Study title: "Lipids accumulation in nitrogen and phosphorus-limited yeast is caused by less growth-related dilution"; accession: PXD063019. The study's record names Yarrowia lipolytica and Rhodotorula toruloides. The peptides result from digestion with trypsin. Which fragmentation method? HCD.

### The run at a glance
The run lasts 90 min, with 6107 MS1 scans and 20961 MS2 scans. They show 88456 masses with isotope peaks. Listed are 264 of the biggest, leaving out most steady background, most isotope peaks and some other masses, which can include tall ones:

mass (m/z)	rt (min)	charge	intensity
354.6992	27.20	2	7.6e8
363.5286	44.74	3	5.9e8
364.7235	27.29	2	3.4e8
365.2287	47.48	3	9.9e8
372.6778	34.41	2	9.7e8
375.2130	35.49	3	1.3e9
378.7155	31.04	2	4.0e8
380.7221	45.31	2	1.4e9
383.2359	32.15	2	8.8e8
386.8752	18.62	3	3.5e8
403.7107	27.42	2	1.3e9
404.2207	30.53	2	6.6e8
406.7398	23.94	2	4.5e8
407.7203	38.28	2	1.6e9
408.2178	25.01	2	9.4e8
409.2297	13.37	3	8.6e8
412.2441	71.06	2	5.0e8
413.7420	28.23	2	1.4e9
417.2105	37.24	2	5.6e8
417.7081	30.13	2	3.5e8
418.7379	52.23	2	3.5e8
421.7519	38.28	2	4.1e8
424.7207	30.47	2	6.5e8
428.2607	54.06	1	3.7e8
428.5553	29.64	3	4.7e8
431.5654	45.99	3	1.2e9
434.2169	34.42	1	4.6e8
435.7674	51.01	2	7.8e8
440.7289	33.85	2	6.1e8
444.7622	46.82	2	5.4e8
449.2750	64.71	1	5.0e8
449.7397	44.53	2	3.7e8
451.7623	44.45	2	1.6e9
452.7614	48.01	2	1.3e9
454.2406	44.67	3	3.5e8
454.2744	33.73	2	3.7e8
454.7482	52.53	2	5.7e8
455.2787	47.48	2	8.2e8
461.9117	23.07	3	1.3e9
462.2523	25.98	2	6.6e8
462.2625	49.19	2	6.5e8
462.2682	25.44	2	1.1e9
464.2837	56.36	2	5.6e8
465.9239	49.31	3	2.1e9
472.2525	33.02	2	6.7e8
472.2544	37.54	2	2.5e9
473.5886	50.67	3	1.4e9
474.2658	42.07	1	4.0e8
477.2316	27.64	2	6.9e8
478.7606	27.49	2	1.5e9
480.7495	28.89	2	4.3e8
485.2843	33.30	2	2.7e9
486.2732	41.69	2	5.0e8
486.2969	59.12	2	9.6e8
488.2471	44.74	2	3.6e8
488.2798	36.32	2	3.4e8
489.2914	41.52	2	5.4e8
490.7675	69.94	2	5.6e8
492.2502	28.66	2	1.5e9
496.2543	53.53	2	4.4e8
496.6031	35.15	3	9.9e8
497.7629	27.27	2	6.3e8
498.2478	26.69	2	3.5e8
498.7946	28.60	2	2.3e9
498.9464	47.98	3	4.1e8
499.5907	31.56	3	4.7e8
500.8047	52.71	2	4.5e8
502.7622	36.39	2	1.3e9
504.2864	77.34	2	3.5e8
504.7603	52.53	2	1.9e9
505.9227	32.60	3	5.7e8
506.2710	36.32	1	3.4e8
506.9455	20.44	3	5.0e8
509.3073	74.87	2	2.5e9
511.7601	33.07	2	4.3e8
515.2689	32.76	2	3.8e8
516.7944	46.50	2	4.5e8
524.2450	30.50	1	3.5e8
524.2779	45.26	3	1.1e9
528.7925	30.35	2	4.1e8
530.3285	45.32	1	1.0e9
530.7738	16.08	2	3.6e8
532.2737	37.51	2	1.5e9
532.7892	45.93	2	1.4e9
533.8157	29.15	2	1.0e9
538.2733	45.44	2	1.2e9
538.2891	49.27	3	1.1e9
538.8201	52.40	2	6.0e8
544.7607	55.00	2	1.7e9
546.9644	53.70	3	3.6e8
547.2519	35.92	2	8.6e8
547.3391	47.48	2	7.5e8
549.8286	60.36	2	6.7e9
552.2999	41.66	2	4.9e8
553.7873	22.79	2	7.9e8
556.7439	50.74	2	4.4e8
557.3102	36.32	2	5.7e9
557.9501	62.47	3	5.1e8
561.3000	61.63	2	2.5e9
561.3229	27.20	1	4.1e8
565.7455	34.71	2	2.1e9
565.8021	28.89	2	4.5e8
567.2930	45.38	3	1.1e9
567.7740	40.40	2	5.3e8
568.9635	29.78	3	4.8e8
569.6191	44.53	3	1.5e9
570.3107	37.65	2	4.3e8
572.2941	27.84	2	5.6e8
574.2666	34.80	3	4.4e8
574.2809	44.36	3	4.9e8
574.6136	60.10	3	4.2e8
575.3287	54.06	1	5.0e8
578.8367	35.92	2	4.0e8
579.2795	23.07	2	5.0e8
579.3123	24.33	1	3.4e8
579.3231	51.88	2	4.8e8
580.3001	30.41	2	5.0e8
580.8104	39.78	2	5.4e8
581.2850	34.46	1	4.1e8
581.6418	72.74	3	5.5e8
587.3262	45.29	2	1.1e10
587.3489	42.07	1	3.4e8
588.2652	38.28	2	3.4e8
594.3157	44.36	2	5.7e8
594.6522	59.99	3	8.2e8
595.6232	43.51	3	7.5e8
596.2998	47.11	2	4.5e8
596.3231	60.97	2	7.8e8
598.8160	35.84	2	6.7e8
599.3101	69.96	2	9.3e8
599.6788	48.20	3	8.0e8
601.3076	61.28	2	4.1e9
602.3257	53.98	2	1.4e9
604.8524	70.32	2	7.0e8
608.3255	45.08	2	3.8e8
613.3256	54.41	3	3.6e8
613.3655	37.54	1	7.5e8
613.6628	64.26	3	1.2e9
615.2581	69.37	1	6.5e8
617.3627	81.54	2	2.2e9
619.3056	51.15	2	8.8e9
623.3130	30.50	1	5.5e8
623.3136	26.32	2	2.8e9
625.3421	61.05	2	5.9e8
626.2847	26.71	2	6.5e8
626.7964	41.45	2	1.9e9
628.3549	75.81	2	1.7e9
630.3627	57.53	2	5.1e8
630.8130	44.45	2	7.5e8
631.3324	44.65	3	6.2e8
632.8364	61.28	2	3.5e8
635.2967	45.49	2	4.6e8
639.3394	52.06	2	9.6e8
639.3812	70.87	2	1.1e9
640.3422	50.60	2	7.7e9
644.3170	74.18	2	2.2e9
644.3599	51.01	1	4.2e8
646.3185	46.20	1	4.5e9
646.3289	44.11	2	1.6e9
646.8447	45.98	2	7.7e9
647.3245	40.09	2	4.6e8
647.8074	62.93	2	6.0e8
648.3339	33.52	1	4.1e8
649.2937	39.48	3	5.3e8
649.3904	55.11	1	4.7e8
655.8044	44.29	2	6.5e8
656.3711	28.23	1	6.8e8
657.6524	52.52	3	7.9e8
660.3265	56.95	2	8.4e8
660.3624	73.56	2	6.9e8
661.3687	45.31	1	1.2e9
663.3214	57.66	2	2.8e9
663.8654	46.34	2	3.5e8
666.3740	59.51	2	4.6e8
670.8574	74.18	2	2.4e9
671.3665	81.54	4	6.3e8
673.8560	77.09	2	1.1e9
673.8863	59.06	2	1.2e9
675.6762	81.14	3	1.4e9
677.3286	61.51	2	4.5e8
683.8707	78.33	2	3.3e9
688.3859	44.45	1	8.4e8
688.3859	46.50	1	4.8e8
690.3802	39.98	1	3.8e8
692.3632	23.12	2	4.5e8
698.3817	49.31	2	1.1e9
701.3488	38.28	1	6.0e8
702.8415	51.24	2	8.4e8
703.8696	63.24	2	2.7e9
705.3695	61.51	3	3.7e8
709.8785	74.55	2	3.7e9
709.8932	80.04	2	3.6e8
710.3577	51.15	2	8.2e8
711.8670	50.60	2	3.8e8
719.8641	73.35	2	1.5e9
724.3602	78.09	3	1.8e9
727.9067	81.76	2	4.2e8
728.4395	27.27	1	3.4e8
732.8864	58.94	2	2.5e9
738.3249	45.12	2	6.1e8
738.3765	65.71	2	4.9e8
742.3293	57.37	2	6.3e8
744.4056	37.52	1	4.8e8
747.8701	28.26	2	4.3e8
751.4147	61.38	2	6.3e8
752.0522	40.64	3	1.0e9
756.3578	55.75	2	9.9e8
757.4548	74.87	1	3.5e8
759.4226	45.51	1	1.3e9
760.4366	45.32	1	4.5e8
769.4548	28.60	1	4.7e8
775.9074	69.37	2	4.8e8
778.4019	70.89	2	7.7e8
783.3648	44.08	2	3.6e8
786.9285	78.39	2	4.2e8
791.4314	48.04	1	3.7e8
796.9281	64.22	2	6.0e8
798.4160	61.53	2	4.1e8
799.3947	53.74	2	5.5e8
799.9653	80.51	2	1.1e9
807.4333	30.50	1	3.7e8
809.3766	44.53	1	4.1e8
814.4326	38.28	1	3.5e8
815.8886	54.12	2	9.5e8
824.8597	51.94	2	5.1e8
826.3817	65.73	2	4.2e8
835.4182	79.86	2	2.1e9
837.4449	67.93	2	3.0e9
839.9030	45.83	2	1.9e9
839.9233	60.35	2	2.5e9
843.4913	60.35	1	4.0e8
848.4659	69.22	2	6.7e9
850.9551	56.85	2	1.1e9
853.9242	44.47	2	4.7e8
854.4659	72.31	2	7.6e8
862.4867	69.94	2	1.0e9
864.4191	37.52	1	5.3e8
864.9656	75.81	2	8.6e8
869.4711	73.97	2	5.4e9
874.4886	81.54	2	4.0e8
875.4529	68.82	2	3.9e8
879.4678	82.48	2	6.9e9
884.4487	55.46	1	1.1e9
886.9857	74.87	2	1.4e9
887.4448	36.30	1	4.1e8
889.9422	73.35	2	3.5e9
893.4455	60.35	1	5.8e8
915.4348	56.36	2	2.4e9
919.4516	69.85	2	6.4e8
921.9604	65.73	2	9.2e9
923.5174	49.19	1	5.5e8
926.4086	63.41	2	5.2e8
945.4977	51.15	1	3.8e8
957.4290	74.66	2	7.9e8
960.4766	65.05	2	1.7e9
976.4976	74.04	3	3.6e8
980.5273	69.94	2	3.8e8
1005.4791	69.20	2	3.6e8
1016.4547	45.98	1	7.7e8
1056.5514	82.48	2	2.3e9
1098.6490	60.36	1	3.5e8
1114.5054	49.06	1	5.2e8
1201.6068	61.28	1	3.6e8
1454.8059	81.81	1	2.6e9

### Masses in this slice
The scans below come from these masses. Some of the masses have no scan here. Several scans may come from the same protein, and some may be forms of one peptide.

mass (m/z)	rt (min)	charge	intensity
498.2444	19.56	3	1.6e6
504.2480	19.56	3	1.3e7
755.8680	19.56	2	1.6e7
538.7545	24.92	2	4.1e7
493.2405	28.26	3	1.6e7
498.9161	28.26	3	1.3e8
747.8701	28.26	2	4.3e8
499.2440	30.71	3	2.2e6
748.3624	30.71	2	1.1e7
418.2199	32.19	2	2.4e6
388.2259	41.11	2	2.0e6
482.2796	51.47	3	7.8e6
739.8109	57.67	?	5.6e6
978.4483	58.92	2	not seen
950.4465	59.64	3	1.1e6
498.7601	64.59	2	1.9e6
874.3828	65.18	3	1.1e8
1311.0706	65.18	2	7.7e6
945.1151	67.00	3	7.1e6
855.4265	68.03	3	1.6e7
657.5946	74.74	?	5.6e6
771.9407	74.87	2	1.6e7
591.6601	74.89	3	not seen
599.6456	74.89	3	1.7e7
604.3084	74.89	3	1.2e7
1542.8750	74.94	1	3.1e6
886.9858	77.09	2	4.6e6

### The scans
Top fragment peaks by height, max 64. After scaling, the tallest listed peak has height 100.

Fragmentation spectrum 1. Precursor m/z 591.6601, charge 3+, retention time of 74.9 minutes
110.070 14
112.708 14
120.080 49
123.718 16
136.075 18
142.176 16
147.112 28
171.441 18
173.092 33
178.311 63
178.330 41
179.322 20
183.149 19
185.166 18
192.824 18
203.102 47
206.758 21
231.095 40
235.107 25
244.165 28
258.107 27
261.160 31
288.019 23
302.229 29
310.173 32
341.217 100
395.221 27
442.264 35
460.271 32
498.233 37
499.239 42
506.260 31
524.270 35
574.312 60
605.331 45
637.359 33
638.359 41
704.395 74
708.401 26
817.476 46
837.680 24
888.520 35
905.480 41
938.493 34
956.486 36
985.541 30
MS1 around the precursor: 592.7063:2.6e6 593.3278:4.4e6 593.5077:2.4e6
Peptide call: TEPTLIETAIVYTPPK (99%)
Source protein: a variant or close relative of Elongation factor 1-gamma 1 (FGENESH: predicted gene_11.40, A0A0K3CL51)
Fragment assignments: imm. Y = 136.075; y1 = 147.112; int TA = 173.092; a2 = 203.102; b2 = 231.095; y2 = 244.165; y3 = 341.217; y4 = 442.264; b5-H2O = 524.270; y5 = 605.331; b6-H2O = 637.359; y6 = 704.395; y7 = 817.476; y8 = 888.520; b9-H2O = 938.493; b9 = 956.486

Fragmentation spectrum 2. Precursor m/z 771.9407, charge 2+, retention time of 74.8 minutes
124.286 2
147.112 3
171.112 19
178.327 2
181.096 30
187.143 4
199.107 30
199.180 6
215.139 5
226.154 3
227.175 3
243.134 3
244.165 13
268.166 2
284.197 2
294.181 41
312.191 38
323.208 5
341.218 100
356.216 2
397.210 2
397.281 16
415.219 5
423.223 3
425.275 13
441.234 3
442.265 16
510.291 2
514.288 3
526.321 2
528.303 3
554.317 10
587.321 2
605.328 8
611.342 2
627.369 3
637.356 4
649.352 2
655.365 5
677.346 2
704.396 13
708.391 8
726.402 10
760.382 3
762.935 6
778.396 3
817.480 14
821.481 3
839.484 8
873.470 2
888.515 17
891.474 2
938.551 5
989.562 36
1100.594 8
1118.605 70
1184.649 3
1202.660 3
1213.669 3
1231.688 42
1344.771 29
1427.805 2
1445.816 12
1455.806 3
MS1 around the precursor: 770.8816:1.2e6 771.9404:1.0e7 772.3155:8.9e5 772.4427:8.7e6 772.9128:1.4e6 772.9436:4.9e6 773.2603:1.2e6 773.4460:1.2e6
Relative to scan 1, this peptide measures about 230.09 Da lighter. Recurring here: that scan's y1, y2, y3, y4, y5, y6, y7 and y8. Moved by the same mass: that scan's b9 to 726.402 (b7 here).
Peptide call: PTLIETAIVYTPPK (99%)
Source protein: a variant or close relative of Elongation factor 1-gamma 1 (FGENESH: predicted gene_11.40, A0A0K3CL51)
Fragment assignments: y1 = 147.112; a2 = 171.112; b2-H2O = 181.096; int TL-CO = 187.143; b2 = 199.107; int LI-CO = 199.180; int TL = 215.139; y2-H2O = 226.154; int LI = 227.175; int IE = 243.134; y2 = 244.165; a3 = 284.197; b3-H2O = 294.181; b3 = 312.191; y3-H2O = 323.208; y3 = 341.218; int LIE = 356.216; a4 = 397.281; int IETA = 415.219; b4 = 425.275; y4 = 442.265; a5 = 526.321; b5 = 554.317; y5-H2O = 587.321; y5 = 605.328; a6 = 627.369; b6-H2O = 637.356; b6 = 655.365; y6 = 704.396; b7-H2O = 708.391; b7 = 726.402; parent-H2O²⁺ = 762.935; y7 = 817.480; b8-H2O = 821.481; b8 = 839.484; y8 = 888.515; b9 = 938.551; y9 = 989.562; y10-H2O = 1100.594; y10 = 1118.605; b11-H2O = 1184.649; b11 = 1202.660; y11-H2O = 1213.669; y11 = 1231.688; y12 = 1344.771; y13-H2O = 1427.805; y13 = 1445.816

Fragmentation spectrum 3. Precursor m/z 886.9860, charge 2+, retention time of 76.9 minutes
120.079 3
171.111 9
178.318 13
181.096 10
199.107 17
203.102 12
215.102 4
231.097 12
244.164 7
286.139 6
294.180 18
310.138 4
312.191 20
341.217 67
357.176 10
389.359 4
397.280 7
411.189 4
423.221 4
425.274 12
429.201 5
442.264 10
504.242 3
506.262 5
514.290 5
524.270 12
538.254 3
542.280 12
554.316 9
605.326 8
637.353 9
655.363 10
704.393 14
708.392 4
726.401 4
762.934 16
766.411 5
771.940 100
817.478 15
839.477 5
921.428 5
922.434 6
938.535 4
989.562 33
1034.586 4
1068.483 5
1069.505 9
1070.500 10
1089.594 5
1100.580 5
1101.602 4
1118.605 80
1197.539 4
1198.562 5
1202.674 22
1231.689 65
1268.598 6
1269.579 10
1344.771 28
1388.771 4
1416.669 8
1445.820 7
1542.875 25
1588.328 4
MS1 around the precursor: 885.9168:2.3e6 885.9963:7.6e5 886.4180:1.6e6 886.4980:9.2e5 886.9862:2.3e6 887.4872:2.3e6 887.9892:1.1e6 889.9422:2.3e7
The same neutral mass as scan 1, at another charge, but 2 min later. Shared peaks include that scan's b2, y2, y3, y4, y5, y6 and y7.
Peptide call: TEPTLIETAIVYTPPK (99%)
Source protein: a variant or close relative of Elongation factor 1-gamma 1 (FGENESH: predicted gene_11.40, A0A0K3CL51)
Fragment assignments: int PT-CO = 171.111; int PT-H2O = 181.096; int PT = 199.107; a2 = 203.102; b2 = 231.097; y2 = 244.164; int PTL-H2O = 294.180; b3-H2O = 310.138; int PTL = 312.191; y3 = 341.217; b4-H2O = 411.189; int PTLI = 425.274; b4 = 429.201; y4 = 442.264; b5-H2O = 524.270; b5 = 542.280; int PTLIE = 554.316; y5 = 605.326; b6-H2O = 637.353; b6 = 655.363; y6 = 704.393; y14-H2O²⁺ = 762.934; y14²⁺ = 771.940; y7 = 817.478; y9 = 989.562; y10 = 1118.605; y11 = 1231.689; y12 = 1344.771; y13 = 1445.820; y14 = 1542.875

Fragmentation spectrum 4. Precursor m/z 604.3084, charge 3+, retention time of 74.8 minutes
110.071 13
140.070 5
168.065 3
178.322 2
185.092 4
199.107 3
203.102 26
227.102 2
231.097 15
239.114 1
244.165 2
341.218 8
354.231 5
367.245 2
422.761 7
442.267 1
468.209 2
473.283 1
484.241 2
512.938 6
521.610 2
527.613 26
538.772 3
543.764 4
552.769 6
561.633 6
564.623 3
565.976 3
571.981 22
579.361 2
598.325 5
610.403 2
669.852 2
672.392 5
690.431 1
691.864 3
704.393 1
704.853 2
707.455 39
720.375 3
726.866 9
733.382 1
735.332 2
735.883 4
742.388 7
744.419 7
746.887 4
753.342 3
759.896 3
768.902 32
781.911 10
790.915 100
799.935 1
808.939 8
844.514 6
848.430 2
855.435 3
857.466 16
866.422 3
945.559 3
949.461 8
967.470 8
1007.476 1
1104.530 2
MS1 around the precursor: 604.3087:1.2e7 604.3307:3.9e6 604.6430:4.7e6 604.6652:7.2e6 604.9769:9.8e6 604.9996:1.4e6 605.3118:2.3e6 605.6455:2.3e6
Relative to scan 1, the neutral mass is about 37.94 Da heavier. The peaks in common include that scan's b2, y2, y3, y4 and y6.
Peptide call: TEPTLIETAIVYTPPK with a calcium ion in place of two protons (+37.947 Da) (unlocalised) (90%)
Source protein: a variant or close relative of Elongation factor 1-gamma 1 (FGENESH: predicted gene_11.40, A0A0K3CL51)
Fragment assignments: a2 = 203.102; b2 = 231.097; y2 = 244.165; y3 = 341.218; y4 = 442.267; y14³⁺ = 527.613; y12²⁺ = 691.864; y6 = 704.393; y13-H2O²⁺ = 733.382; y13²⁺ = 742.388; y14-H2O²⁺ = 781.911; y14²⁺ = 790.915; y15²⁺ = 855.435

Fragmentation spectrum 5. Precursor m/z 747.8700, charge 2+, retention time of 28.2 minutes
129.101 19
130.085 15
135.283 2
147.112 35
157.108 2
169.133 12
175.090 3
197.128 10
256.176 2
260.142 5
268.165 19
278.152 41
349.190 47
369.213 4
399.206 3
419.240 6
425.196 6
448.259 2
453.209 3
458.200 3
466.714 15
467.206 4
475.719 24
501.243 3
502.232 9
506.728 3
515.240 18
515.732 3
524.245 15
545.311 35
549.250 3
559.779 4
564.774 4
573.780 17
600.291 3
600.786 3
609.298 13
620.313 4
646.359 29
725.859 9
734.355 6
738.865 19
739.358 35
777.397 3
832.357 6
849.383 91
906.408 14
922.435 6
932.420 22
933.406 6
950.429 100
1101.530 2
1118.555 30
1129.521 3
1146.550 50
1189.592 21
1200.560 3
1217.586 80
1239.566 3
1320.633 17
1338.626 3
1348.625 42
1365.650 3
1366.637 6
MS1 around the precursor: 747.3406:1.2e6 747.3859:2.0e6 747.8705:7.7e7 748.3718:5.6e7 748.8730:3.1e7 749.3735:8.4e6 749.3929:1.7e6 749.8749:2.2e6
Peptide call: RVYSNNDTPVAMK (99%)
Source protein: Elongation factor 1-gamma 1 (FGENESH: predicted gene_11.40, A0A0K3CL51)
Fragment assignments: y1-H2O = 129.101; y1-NH3 = 130.085; y1 = 147.112; int PV-CO = 169.133; int PV = 197.128; b2 = 256.176; y2-H2O = 260.142; int PVA = 268.165; y2 = 278.152; y3 = 349.190; int TPVA = 369.213; int PVAM = 399.206; b3 = 419.240; b7²⁺ = 425.196; y4 = 448.259; b8-H2O²⁺ = 466.714; b8-NH3²⁺ = 467.206; b8²⁺ = 475.719; b9-H2O²⁺ = 515.240; b9-NH3²⁺ = 515.732; b9²⁺ = 524.245; y5 = 545.311; b10-H2O²⁺ = 564.774; b10²⁺ = 573.780; b11-H2O²⁺ = 600.291; b11-NH3²⁺ = 600.786; b11²⁺ = 609.298; b5 = 620.313; y6 = 646.359; b6 = 734.355; parent-H2O²⁺ = 738.865; parent-NH3²⁺ = 739.358; b7-NH3 = 832.357; b7 = 849.383; a8 = 922.435; b8-H2O = 932.420; b8-NH3 = 933.406; b8 = 950.429; a10 = 1118.555; b10-NH3 = 1129.521; b10 = 1146.550; a11 = 1189.592; b11-NH3 = 1200.560; b11 = 1217.586; y11 = 1239.566; y12-H2O = 1320.633; y12 = 1338.626; b12 = 1348.625

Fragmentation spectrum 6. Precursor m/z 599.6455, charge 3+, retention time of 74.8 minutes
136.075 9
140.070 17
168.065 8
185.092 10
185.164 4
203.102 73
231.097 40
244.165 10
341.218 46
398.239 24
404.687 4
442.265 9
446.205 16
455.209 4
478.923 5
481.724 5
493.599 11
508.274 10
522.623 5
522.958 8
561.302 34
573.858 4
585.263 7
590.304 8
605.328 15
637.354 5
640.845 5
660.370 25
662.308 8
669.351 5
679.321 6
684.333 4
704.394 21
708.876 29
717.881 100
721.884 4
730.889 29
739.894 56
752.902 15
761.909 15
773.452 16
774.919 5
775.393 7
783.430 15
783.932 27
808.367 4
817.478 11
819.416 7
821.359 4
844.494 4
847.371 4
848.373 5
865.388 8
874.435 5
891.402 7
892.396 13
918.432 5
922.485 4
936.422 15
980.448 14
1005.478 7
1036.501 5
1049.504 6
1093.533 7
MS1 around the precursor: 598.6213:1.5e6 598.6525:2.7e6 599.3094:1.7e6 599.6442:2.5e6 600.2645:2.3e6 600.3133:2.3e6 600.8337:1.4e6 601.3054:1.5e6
Relative to scan 1, this peptide measures about 23.96 Da heavier. Recurring here: that scan's b2, y2, y3, y4, y5, y6 and y7. Moved by the same mass: scan 1's b9 to 980.448.
Peptide call: TEPTLIETAIVYTPPK with an aluminium ion in place of three protons (+23.958 Da); the site is not settled (90%)
Source protein: a variant or close relative of Elongation factor 1-gamma 1 (FGENESH: predicted gene_11.40, A0A0K3CL51)
Fragment assignments: imm. Y = 136.075; a2 = 203.102; b2 = 231.097; y2 = 244.165; y3 = 341.218; y4 = 442.265; y5 = 605.328; b6-H2O = 637.354; int PTLIE[Cation:Al]T = 679.321; y6 = 704.394; y14-H2O²⁺ = 774.919; b7 = 808.367; y7 = 817.478; b8-H2O = 891.402; b9 = 980.448; b10 = 1093.533

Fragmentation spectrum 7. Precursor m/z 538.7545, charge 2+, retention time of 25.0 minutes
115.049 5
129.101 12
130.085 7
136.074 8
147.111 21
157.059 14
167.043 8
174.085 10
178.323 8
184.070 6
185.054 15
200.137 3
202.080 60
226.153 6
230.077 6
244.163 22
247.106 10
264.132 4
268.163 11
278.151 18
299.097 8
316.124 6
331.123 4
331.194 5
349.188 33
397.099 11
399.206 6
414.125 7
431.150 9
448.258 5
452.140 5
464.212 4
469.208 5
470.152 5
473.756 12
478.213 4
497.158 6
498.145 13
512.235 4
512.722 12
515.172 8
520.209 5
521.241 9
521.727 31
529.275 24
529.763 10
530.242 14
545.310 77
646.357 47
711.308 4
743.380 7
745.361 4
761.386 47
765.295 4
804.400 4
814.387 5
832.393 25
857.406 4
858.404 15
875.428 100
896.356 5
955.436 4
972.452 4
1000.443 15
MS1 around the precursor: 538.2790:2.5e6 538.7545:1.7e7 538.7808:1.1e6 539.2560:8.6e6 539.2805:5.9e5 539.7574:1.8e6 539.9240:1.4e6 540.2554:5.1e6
Compared with scan 5, the neutral mass is about 418.23 Da lighter. Recurring here: scan 5's y1, y2, y3, y4, y5 and y6. Moved by the same mass: scan 5's b5 to 202.080 (b2 here), b6 to 316.124 (b3 here), b7 to 431.150 (b4 here).
Peptide call: SNNDTPVAMK (99%)
Source protein: Elongation factor 1-gamma 1 (FGENESH: predicted gene_11.40, A0A0K3CL51)
Fragment assignments: y1-H2O = 129.101; y1-NH3 = 130.085; y1 = 147.111; a2 = 174.085; b2-H2O = 184.070; b2-NH3 = 185.054; b2 = 202.080; int ND = 230.077; int PVA = 268.163; y2 = 278.151; b3-NH3 = 299.097; b3 = 316.124; int NDT = 331.123; y3 = 349.188; int PVAM = 399.206; b4-NH3 = 414.125; b4 = 431.150; y4 = 448.258; b5-NH3 = 515.172; parent-NH3²⁺ = 530.242; y5 = 545.310; y6 = 646.357; y7-H2O = 743.380; y7 = 761.386; y8-H2O = 857.406; y8-NH3 = 858.404; y8 = 875.428; y9-NH3 = 972.452

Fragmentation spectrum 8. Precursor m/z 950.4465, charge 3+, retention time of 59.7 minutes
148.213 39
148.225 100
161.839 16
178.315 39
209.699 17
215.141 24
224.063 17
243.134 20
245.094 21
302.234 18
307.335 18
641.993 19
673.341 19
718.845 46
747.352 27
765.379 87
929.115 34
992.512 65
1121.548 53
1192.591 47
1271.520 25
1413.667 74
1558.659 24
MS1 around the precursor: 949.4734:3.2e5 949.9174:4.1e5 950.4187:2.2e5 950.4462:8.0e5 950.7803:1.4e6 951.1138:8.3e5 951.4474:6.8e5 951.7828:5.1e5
Peptide call: YEGIQLEHVETNPM[Oxidation]AEGGLPADYTAK (60%)
Source protein: a variant or close relative of Elongation factor 1-gamma 1 (FGENESH: predicted gene_11.40, A0A0K3CL51), if the peptide is right
Fragment assignments: int LE-CO = 215.141; int LE = 243.134; y14²⁺ = 718.845; b13-NH3²⁺ = 747.352; y7 = 765.379; parent-CH4SO³⁺ = 929.115; y10 = 992.512; y11 = 1121.548; y12 = 1192.591; b12 = 1413.667

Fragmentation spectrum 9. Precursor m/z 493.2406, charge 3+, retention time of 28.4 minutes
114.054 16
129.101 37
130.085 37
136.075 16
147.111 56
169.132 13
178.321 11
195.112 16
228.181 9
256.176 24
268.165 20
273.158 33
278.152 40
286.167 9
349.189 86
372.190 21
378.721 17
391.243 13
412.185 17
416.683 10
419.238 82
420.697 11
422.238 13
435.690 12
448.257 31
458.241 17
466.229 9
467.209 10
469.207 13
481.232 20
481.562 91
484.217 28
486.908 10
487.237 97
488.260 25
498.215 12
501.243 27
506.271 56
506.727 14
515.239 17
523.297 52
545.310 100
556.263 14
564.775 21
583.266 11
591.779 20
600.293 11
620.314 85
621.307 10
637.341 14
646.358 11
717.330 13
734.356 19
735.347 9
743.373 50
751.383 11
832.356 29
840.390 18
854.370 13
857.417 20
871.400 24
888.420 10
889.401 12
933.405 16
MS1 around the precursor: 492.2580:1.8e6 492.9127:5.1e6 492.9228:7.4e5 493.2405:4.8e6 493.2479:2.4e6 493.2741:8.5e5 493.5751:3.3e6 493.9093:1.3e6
Against scan 5, this peptide measures about 17.03 Da lighter. The peaks in common include scan 5's b3, b5, y1, y2, y3, y4, y5 and y6. Shifted by that mass, divided by the ion's charge: scan 5's b6 to 717.330, b7 to 832.356, b7²⁺ to 416.683, b8 to 933.405, b8²⁺ to 467.209.
Peptide call: RVYSNN[Ammonia-loss]DTPVAMK (70%)
Source protein: Elongation factor 1-gamma 1 (FGENESH: predicted gene_11.40, A0A0K3CL51), if the peptide is right
Fragment assignments: y1-H2O = 129.101; y1-NH3 = 130.085; imm. Y = 136.075; y1 = 147.111; a2 = 228.181; b2 = 256.176; int PVA = 268.165; y5²⁺ = 273.158; y2 = 278.152; y3 = 349.189; y7-H2O²⁺ = 372.190; a3 = 391.243; b7²⁺ = 416.683; b3 = 419.238; y8-H2O²⁺ = 420.697; y4 = 448.257; b8²⁺ = 467.209; parent-H2O³⁺ = 487.237; b4-H2O = 488.260; b4 = 506.271; b9-H2O²⁺ = 506.727; y5 = 545.310; b10-H2O²⁺ = 556.263; b11-H2O²⁺ = 591.779; b5 = 620.314; y6 = 646.358; b6 = 717.330; y7-H2O = 743.373; b7 = 832.356; y8-H2O = 840.390; b8 = 933.405

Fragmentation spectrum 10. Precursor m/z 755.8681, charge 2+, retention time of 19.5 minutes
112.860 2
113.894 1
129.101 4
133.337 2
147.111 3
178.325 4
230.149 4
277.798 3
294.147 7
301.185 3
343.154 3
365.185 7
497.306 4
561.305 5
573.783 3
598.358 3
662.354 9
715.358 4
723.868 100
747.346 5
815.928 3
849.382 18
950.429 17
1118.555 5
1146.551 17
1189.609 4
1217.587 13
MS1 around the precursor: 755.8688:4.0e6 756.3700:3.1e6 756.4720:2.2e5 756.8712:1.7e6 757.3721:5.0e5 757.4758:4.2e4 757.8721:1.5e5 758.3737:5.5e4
Against scan 5, this peptide measures about 16.00 Da heavier. Shared peaks include that scan's b7, b8, b10, b10²⁺, b11 and y1. Shifted by that mass: scan 5's y2 to 294.147, y3 to 365.185, y5 to 561.305, y6 to 662.354.
Peptide call: RVYSNNDTPVAM[Oxidation]K (90%)
Source protein: Elongation factor 1-gamma 1 (FGENESH: predicted gene_11.40, A0A0K3CL51)
Fragment assignments: y1-H2O = 129.101; y1 = 147.111; y2-CH4SO = 230.149; y2 = 294.147; y3-CH4SO = 301.185; y3 = 365.185; y5-CH4SO = 497.306; y5 = 561.305; b10²⁺ = 573.783; y6-CH4SO = 598.358; y6 = 662.354; parent-CH4SO²⁺ = 723.868; b7 = 849.382; b8 = 950.429; a10 = 1118.555; b10 = 1146.551; b11 = 1217.587

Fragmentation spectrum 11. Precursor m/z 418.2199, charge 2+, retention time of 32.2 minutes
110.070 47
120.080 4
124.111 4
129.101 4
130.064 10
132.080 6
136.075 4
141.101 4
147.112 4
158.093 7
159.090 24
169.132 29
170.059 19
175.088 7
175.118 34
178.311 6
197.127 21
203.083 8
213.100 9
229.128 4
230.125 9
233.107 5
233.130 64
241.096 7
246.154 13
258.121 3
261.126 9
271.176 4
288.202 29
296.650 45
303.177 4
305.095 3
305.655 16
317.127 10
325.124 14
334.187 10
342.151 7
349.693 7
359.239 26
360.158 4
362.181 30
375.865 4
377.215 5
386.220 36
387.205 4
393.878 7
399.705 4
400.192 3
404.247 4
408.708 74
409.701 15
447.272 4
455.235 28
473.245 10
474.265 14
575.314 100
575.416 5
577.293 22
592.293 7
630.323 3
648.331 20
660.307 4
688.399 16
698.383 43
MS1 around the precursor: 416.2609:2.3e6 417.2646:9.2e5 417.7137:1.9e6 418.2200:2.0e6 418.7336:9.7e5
Peptide call: M[Oxidation]ITDLAR (99%)
Source protein: PH domain containing protein (Rt10032_c25g6774, A0A511KQV2)
Fragment assignments: y1-NH3 = 158.093; y1 = 175.118; b2-CH4SO = 197.127; y2-NH3 = 229.128; a2 = 233.130; y2 = 246.154; b2 = 261.126; y3 = 359.239; parent-CH4SO²⁺ = 386.220; parent-NH3²⁺ = 409.701; y4 = 474.265; y5 = 575.314; y6 = 688.399

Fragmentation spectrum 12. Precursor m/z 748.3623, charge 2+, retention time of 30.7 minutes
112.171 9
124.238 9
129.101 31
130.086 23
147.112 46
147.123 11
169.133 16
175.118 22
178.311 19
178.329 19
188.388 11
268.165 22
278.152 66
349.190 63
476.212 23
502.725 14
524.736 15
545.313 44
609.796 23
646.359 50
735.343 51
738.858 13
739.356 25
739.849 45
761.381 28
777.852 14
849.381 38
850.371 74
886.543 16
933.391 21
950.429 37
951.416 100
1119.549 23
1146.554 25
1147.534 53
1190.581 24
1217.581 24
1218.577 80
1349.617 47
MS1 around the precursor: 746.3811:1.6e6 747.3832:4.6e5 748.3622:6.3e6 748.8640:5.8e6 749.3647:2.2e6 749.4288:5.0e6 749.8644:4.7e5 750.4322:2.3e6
Against scan 5, the neutral mass is about 0.98 Da heavier. The peaks in common include scan 5's y1, y2, y3, y5 and y6. Shifted by that mass, divided by the ion's charge: scan 5's b6 to 735.343, b7 to 850.371, b8 to 951.416, b8²⁺ to 476.212, b9²⁺ to 524.736.
Peptide call: RVYSNN[Deamidated]DTPVAMK (95%)
Source protein: Elongation factor 1-gamma 1 (FGENESH: predicted gene_11.40, A0A0K3CL51)
Fragment assignments: y1-H2O = 129.101; y1-NH3 = 130.086; y1 = 147.112; int PVA = 268.165; y2 = 278.152; y3 = 349.190; b8²⁺ = 476.212; b9²⁺ = 524.736; y5 = 545.313; b11²⁺ = 609.796; y6 = 646.359; b6 = 735.343; parent-H2O²⁺ = 739.356; parent-NH3²⁺ = 739.849; y7 = 761.381; b7 = 850.371; b8 = 951.416; a10 = 1119.549; b10 = 1147.534; a11 = 1190.581; b11 = 1218.577; b12 = 1349.617

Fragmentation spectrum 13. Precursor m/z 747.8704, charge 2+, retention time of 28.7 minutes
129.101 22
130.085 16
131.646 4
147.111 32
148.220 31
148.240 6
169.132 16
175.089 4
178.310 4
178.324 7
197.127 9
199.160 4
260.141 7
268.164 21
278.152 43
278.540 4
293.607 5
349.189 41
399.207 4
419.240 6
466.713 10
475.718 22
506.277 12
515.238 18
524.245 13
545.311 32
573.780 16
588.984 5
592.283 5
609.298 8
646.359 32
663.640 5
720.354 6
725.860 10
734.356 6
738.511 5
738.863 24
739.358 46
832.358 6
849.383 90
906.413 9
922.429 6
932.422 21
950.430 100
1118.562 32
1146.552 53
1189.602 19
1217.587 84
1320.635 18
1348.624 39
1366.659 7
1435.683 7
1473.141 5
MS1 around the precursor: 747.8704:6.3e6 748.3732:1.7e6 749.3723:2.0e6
Same precursor as scan 5 and at about the same time. Shared peaks include that scan's b11, b11²⁺, b12, y1, y2, y3, y5 and y6.
Peptide call: RVYSNNDTPVAMK (99%)
Source protein: Elongation factor 1-gamma 1 (FGENESH: predicted gene_11.40, A0A0K3CL51)
Fragment assignments: y1-H2O = 129.101; y1-NH3 = 130.085; y1 = 147.111; int PV-CO = 169.132; int PV = 197.127; y2-H2O = 260.141; int PVA = 268.164; y2 = 278.152; y3 = 349.189; int PVAM = 399.207; b3 = 419.240; b8-H2O²⁺ = 466.713; b8²⁺ = 475.718; b9-H2O²⁺ = 515.238; b9²⁺ = 524.245; y5 = 545.311; b10²⁺ = 573.780; b11²⁺ = 609.298; y6 = 646.359; b6 = 734.356; parent-H2O²⁺ = 738.863; parent-NH3²⁺ = 739.358; b7-NH3 = 832.358; b7 = 849.383; b8-H2O = 932.422; b8 = 950.430; a10 = 1118.562; b10 = 1146.552; b11 = 1217.587; y12-H2O = 1320.635; b12 = 1348.624

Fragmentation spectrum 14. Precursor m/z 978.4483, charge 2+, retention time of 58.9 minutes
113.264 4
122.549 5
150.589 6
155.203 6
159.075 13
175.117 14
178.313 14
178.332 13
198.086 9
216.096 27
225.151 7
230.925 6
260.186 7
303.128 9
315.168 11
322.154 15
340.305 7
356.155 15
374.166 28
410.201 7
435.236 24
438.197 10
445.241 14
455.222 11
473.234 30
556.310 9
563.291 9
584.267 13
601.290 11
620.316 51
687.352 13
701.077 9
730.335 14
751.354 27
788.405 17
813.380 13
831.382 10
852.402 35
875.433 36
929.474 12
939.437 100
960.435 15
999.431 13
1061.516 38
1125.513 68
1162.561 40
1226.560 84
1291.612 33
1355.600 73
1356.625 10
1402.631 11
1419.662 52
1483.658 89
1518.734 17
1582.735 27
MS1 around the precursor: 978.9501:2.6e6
Peptide call: ASSQVQETWSTMGQLM[Oxidation]R (99%)
Source protein: PH domain containing protein (Rt10032_c25g6774, A0A511KQV2)
Fragment assignments: b2 = 159.075; y1 = 175.117; int SQ-H2O = 198.086; int SQ = 216.096; int SSQ = 303.128; y2 = 322.154; b4-H2O = 356.155; b4 = 374.166; y3 = 435.236; a5 = 445.241; b5-H2O = 455.222; b5 = 473.234; y4 = 563.291; b6-NH3 = 584.267; b6 = 601.290; y5 = 620.316; b7 = 730.335; y6 = 751.354; y7-CH4SO = 788.405; b8 = 831.382; y7 = 852.402; y8-CH4SO = 875.433; y8 = 939.437; y9-CH4SO = 1061.516; y9 = 1125.513; y10-CH4SO = 1162.561; y10 = 1226.560; y11-CH4SO = 1291.612; y11 = 1355.600; y12-CH4SO = 1419.662; y12 = 1483.658; y13-CH4SO = 1518.734; y13 = 1582.735

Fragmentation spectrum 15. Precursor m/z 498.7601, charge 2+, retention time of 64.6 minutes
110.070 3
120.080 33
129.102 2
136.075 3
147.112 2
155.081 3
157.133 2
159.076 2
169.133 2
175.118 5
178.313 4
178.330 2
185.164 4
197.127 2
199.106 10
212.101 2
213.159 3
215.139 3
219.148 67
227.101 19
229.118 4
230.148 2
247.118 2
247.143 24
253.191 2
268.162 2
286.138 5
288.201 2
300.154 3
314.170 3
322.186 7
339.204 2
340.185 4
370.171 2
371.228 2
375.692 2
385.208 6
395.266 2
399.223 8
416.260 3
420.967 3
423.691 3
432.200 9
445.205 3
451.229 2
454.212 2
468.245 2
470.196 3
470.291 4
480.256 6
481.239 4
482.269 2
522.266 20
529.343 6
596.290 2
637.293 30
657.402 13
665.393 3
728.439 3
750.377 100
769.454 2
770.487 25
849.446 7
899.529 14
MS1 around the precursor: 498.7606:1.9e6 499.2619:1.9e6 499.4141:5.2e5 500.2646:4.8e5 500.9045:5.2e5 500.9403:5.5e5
Peptide call: FVLDAEFR (99%)
Source protein: Elongation factor 1-gamma 1 (FGENESH: predicted gene_11.40, A0A0K3CL51)
Fragment assignments: imm. F = 120.080; y1 = 175.118; int VL-CO = 185.164; int VL = 213.159; a2 = 219.148; int LD = 229.118; b2 = 247.143; int LDA = 300.154; y2 = 322.186; y6²⁺ = 375.692; int VLDA = 399.223; y3 = 451.229; y4 = 522.266; y5 = 637.293; y6 = 750.377; y7 = 849.446

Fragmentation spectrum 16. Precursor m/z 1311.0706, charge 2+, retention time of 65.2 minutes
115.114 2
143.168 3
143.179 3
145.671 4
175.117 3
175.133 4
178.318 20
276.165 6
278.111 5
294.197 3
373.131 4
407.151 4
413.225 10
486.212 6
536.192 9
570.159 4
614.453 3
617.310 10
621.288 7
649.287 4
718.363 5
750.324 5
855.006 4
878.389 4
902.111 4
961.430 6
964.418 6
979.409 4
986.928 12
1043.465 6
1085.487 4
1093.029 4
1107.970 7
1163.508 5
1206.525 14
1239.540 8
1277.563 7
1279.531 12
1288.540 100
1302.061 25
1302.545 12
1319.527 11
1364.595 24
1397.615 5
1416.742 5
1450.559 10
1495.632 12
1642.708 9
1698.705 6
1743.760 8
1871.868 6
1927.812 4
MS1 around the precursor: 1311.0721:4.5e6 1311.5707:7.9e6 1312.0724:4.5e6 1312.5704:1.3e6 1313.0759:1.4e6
Peptide call: YNEELTQTFM[Oxidation]SANQC[Nethylmaleimide]TGFHTR picked at isotope +2 (98%)
Source protein: Elongation factor 1-gamma 1 (FGENESH: predicted gene_11.40, A0A0K3CL51)
Fragment assignments: y1 = 175.117; y2 = 276.165; b2 = 278.111; b3 = 407.151; y3 = 413.225; b4 = 536.192; y5 = 617.310; y10-H2O²⁺ = 621.288; b5 = 649.287; y6 = 718.363; b6 = 750.324; b7 = 878.389; b8-H2O = 961.430

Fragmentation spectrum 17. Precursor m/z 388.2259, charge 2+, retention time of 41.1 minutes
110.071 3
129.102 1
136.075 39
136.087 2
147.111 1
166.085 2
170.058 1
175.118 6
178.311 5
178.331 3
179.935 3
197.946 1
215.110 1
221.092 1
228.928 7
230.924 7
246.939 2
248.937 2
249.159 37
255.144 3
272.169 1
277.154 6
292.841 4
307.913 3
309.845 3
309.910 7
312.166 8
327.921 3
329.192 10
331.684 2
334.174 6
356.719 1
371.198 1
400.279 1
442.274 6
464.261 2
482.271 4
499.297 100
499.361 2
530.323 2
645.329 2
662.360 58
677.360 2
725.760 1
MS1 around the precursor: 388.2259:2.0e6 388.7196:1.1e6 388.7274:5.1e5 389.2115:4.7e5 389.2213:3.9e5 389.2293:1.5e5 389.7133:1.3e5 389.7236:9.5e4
Peptide call: IYGIGPR (99%)
Source protein: Elongation factor 1-gamma 1 (FGENESH: predicted gene_11.40, A0A0K3CL51)
Fragment assignments: imm. Y = 136.075; y1 = 175.118; int YG = 221.092; a2 = 249.159; y2-NH3 = 255.144; y2 = 272.169; b2 = 277.154; y3-NH3 = 312.166; y3 = 329.192; y6²⁺ = 331.684; b3 = 334.174; y4 = 442.274; y5-NH3 = 482.271; y5 = 499.297; y6-NH3 = 645.329; y6 = 662.360

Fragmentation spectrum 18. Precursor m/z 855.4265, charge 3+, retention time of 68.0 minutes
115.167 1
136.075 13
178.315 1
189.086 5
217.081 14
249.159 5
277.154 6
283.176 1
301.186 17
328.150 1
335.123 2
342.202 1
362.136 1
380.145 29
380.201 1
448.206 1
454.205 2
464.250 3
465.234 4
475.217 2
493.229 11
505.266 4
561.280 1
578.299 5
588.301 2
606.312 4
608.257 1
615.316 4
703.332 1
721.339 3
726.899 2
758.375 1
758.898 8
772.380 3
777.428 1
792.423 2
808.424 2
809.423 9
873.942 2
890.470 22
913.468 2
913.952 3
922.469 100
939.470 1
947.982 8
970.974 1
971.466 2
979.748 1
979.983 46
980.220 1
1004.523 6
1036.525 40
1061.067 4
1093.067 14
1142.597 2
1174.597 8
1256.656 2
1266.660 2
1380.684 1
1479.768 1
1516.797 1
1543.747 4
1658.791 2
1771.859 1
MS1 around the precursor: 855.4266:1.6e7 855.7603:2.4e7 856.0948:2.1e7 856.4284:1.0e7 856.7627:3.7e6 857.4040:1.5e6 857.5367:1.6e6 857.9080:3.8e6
Peptide call: SEYLLDPETPLRNPM[Oxidation]TINYPGK (95%)
Source protein: PH domain containing protein (Rt10032_c25g6774, A0A511KQV2)
Fragment assignments: imm. Y = 136.075; a2 = 189.086; b2 = 217.081; int YL-CO = 249.159; int YL = 277.154; y3-H2O = 283.176; y3 = 301.186; int PET = 328.150; int LLD = 342.202; b3-H2O = 362.136; b3 = 380.145; y4 = 464.250; a4 = 465.234; b4-H2O = 475.217; b4 = 493.229; int YLLD = 505.266; b5-H2O = 588.301; b5 = 606.312; b6-H2O = 703.332; b6 = 721.339; y13-CH4SO²⁺ = 726.899; y13²⁺ = 758.898; y14-CH4SO²⁺ = 777.428; y7 = 792.423; y14²⁺ = 809.423; y15²⁺ = 873.942; y16-CH4SO²⁺ = 890.470; y16-H2O²⁺ = 913.468; y16-NH3²⁺ = 913.952; y16²⁺ = 922.469; y17-CH4SO²⁺ = 947.982; y17-H2O²⁺ = 970.974; y17-NH3²⁺ = 971.466; y17²⁺ = 979.983; y19-CH4SO²⁺ = 1061.067; y19²⁺ = 1093.067; y20-CH4SO²⁺ = 1142.597; y20²⁺ = 1174.597; y13 = 1516.797

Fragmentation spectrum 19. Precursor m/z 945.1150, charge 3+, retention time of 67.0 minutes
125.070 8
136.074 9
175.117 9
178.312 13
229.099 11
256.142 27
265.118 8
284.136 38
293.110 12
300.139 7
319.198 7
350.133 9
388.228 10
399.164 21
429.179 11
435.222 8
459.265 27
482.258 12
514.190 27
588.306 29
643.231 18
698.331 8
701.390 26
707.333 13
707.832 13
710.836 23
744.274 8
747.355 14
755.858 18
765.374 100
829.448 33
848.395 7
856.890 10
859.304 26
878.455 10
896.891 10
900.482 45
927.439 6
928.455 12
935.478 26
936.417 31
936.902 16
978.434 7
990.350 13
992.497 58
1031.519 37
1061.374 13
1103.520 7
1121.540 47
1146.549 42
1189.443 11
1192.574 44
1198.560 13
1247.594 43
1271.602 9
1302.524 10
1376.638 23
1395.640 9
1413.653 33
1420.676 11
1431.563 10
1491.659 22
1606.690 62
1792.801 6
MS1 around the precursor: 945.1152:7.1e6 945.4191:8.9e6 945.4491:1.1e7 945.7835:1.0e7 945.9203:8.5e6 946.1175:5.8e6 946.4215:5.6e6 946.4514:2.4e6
Peptide call: YEGIQLEHVETNPMAEGGLPADYTAK (99%)
Source protein: a variant or close relative of Elongation factor 1-gamma 1 (FGENESH: predicted gene_11.40, A0A0K3CL51)
Fragment assignments: imm. Y = 136.074; a2 = 265.118; b2 = 293.110; y3 = 319.198; b3 = 350.133; int PMAE = 429.179; y4 = 482.258; b12-H2O²⁺ = 698.331; b12²⁺ = 707.333; b12²⁺ iso1 = 707.832; y14²⁺ = 710.836; y7-H2O = 747.355; b13²⁺ = 755.858; y7 = 765.374; b15²⁺ = 856.890; y8 = 878.455; y9 = 935.478; b18²⁺ = 978.434; y10 = 992.497; y11-H2O = 1103.520; y11 = 1121.540; y12 = 1192.574; b10 = 1198.560; b12-H2O = 1395.640; b12 = 1413.653; y14 = 1420.676

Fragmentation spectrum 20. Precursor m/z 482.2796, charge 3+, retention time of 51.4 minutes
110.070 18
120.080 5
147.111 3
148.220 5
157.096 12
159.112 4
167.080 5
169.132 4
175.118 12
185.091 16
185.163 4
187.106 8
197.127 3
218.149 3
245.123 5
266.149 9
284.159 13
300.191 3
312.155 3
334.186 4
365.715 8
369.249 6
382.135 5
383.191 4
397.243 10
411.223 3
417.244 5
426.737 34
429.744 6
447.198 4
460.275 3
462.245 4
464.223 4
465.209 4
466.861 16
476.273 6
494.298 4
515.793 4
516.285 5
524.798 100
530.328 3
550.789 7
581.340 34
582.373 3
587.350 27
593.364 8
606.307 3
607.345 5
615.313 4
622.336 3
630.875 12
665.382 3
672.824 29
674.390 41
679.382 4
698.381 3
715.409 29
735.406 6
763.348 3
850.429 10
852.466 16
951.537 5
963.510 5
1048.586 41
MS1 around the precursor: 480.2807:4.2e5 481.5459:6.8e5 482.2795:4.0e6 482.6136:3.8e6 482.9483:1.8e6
Peptide call: PSVIPVHQGILER (99%)
Source protein: PH domain containing protein (Rt10032_c25g6774, A0A511KQV2)
Fragment assignments: imm. H = 110.070; a2 = 157.096; int SV-CO = 159.112; b2-H2O = 167.080; int PV-CO = 169.132; y1 = 175.118; b2 = 185.091; int SV = 187.106; int PV = 197.127; b3-H2O = 266.149; b3 = 284.159; int SVI = 300.191; int PVH = 334.186; b7²⁺ = 365.715; a4 = 369.249; b4 = 397.243; y3 = 417.244; y7²⁺ = 426.737; b8²⁺ = 429.744; int PVHQ = 462.245; y8²⁺ = 476.273; b5 = 494.298; y9-H2O²⁺ = 515.793; y9-NH3²⁺ = 516.285; y9²⁺ = 524.798; y4 = 530.328; y10²⁺ = 581.340; y5 = 587.350; b6 = 593.364; y11²⁺ = 630.875; y12-H2O²⁺ = 665.382; y12²⁺ = 674.390; y6-NH3 = 698.381; y6 = 715.409; y7 = 852.466; y8 = 951.537; y9 = 1048.586

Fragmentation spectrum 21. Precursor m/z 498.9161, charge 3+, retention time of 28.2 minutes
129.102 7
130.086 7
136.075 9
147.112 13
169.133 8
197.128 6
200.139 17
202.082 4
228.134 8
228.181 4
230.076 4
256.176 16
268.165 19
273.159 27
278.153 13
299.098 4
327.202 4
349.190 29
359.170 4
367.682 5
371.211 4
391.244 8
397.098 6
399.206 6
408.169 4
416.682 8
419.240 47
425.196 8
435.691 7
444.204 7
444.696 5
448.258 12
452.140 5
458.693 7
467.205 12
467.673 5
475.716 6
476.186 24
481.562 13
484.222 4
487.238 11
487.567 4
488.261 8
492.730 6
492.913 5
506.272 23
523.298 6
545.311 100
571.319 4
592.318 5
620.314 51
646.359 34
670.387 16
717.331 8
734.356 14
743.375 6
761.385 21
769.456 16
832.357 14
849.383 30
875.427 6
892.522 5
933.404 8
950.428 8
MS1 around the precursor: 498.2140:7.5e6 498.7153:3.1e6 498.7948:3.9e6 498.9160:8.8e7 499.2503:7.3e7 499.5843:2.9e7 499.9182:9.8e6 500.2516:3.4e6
Same neutral mass as scan 13, in a different charge state and at about the same time. Recurring here: scan 13's b7, b8, b8²⁺, y1, y2, y3, y5 and y6.
Peptide call: RVYSNNDTPVAMK (99%)
Source protein: Elongation factor 1-gamma 1 (FGENESH: predicted gene_11.40, A0A0K3CL51)
Fragment assignments: y1-H2O = 129.102; y1-NH3 = 130.086; imm. Y = 136.075; y1 = 147.112; int PV-CO = 169.133; int PV = 197.128; int SN = 202.082; a2 = 228.181; int ND = 230.076; b2 = 256.176; int PVA = 268.165; y5²⁺ = 273.159; y2 = 278.153; y3 = 349.190; b6-NH3²⁺ = 359.170; b6²⁺ = 367.682; a3 = 391.244; int PVAM = 399.206; b7-NH3²⁺ = 416.682; b3 = 419.240; b7²⁺ = 425.196; y4 = 448.258; b8-NH3²⁺ = 467.205; b8²⁺ = 475.716; b4-H2O = 488.261; parent-H2O³⁺ = 492.913; b4 = 506.272; y5 = 545.311; a5 = 592.318; b5 = 620.314; y6 = 646.359; b6-NH3 = 717.331; b6 = 734.356; y7-H2O = 743.375; y7 = 761.385; b7-NH3 = 832.357; b7 = 849.383; y8 = 875.427; b8-NH3 = 933.404; b8 = 950.428
Likely interfering peptide: NIVVQQAPK, charge 2, m/z 498.79; its peaks: b2 = 228.134; b3 = 327.202; y5 = 571.319; y6 = 670.387; y7 = 769.456

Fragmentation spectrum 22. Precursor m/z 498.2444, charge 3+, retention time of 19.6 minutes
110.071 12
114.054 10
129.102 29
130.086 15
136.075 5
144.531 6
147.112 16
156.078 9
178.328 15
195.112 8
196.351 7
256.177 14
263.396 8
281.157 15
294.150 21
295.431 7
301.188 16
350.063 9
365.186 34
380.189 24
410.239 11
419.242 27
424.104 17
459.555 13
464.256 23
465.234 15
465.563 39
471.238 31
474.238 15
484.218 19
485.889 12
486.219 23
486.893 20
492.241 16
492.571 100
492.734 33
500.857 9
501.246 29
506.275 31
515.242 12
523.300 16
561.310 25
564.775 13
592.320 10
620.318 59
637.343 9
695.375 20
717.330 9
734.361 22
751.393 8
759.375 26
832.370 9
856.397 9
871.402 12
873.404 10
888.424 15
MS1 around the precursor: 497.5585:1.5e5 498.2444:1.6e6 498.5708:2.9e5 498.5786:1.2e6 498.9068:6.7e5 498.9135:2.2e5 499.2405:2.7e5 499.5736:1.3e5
Against scan 10, the neutral mass is about 18.01 Da lighter. Shared peaks include that scan's y1, y2, y3 and y5. Shifted by that mass, divided by the ion's charge: that scan's b10²⁺ to 564.775.
Peptide call: RVYSNNDT[Dehydrated]PVAM[Oxidation]K (65%); RVYSNND[Dehydrated]TPVAM[Oxidation]K (25%)
Positional isomers that this scan does not fully resolve.
Source protein: Elongation factor 1-gamma 1 (FGENESH: predicted gene_11.40, A0A0K3CL51)
Fragment assignments for the first candidate: y1-H2O = 129.102; y1-NH3 = 130.086; imm. Y = 136.075; y1 = 147.112; b2 = 256.177; y5²⁺ = 281.157; y2 = 294.150; y3-CH4SO = 301.188; y3 = 365.186; y7²⁺ = 380.189; b3 = 419.242; y4 = 464.256; parent-H2O³⁺ = 492.241; parent-NH3³⁺ = 492.571; b4 = 506.275; b9²⁺ = 515.242; y5 = 561.310; b10²⁺ = 564.775; a5 = 592.320; b5 = 620.318; y7-CH4SO = 695.375; b6-NH3 = 717.330; b6 = 734.361; y7 = 759.375; b7-NH3 = 832.370; y8-NH3 = 856.397; y8 = 873.404

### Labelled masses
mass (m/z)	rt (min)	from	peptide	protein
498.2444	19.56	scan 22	RVYSNNDT[Dehydrated]PVAM[Oxidation]K (site uncertain)	Elongation factor 1-gamma 1 (A0A0K3CL51)
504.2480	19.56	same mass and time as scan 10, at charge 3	RVYSNNDTPVAM[Oxidation]K	Elongation factor 1-gamma 1 (A0A0K3CL51)
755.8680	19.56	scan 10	RVYSNNDTPVAM[Oxidation]K	Elongation factor 1-gamma 1 (A0A0K3CL51)
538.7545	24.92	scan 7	SNNDTPVAMK	Elongation factor 1-gamma 1 (A0A0K3CL51)
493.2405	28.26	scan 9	RVYSNN[Ammonia-loss]DTPVAMK (uncertain)	Elongation factor 1-gamma 1 (A0A0K3CL51), if the peptide is right
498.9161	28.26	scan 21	RVYSNNDTPVAMK	Elongation factor 1-gamma 1 (A0A0K3CL51)
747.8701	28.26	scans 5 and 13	RVYSNNDTPVAMK	Elongation factor 1-gamma 1 (A0A0K3CL51)
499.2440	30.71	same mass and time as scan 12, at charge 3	RVYSNN[Deamidated]DTPVAMK	Elongation factor 1-gamma 1 (A0A0K3CL51)
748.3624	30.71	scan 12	RVYSNN[Deamidated]DTPVAMK	Elongation factor 1-gamma 1 (A0A0K3CL51)
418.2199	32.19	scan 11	M[Oxidation]ITDLAR	PH domain containing protein (A0A511KQV2)
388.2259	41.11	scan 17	IYGIGPR	Elongation factor 1-gamma 1 (A0A0K3CL51)
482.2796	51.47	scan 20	PSVIPVHQGILER	PH domain containing protein (A0A511KQV2)
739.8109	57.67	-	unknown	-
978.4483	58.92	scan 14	ASSQVQETWSTMGQLM[Oxidation]R	PH domain containing protein (A0A511KQV2)
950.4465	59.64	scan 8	YEGIQLEHVETNPM[Oxidation]AEGGLPADYTAK (uncertain)	a variant or close relative of Elongation factor 1-gamma 1 (A0A0K3CL51), if the peptide is right
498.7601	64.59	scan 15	FVLDAEFR	Elongation factor 1-gamma 1 (A0A0K3CL51)
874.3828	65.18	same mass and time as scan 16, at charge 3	YNEELTQTFM[Oxidation]SANQC[Nethylmaleimide]TGFHTR picked at isotope +2	Elongation factor 1-gamma 1 (A0A0K3CL51)
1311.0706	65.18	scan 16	YNEELTQTFM[Oxidation]SANQC[Nethylmaleimide]TGFHTR picked at isotope +2	Elongation factor 1-gamma 1 (A0A0K3CL51)
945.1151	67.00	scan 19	YEGIQLEHVETNPMAEGGLPADYTAK	a variant or close relative of Elongation factor 1-gamma 1 (A0A0K3CL51)
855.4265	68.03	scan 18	SEYLLDPETPLRNPM[Oxidation]TINYPGK	PH domain containing protein (A0A511KQV2)
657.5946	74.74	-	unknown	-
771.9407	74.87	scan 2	PTLIETAIVYTPPK	a variant or close relative of Elongation factor 1-gamma 1 (A0A0K3CL51)
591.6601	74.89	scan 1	TEPTLIETAIVYTPPK	a variant or close relative of Elongation factor 1-gamma 1 (A0A0K3CL51)
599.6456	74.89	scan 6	TEPTLIETAIVYTPPK with an aluminium ion in place of three protons (+23.958 Da) (unlocalised)	a variant or close relative of Elongation factor 1-gamma 1 (A0A0K3CL51)
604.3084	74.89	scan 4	TEPTLIETAIVYTPPK + a calcium ion in place of two protons (+37.947 Da) (site open)	a variant or close relative of Elongation factor 1-gamma 1 (A0A0K3CL51)
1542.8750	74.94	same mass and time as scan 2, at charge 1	PTLIETAIVYTPPK	a variant or close relative of Elongation factor 1-gamma 1 (A0A0K3CL51)
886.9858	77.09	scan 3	TEPTLIETAIVYTPPK	a variant or close relative of Elongation factor 1-gamma 1 (A0A0K3CL51)

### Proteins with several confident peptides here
- Scans 1, 2, 3, 4, 5, 6, 7, 10, 12, 13, 15, 16, 17, 19, 21 and 22: 8 peptides of Elongation factor 1-gamma 1 (FGENESH: predicted gene_11.40, A0A0K3CL51) or of its close relatives. Scans 8 and 9 may belong here too.
- Scans 11, 14, 18 and 20: 4 peptides of PH domain containing protein (Rt10032_c25g6774, A0A511KQV2). These scans cover residues 173-179, 254-270, 285-306 and 309-321 of its 640 residues.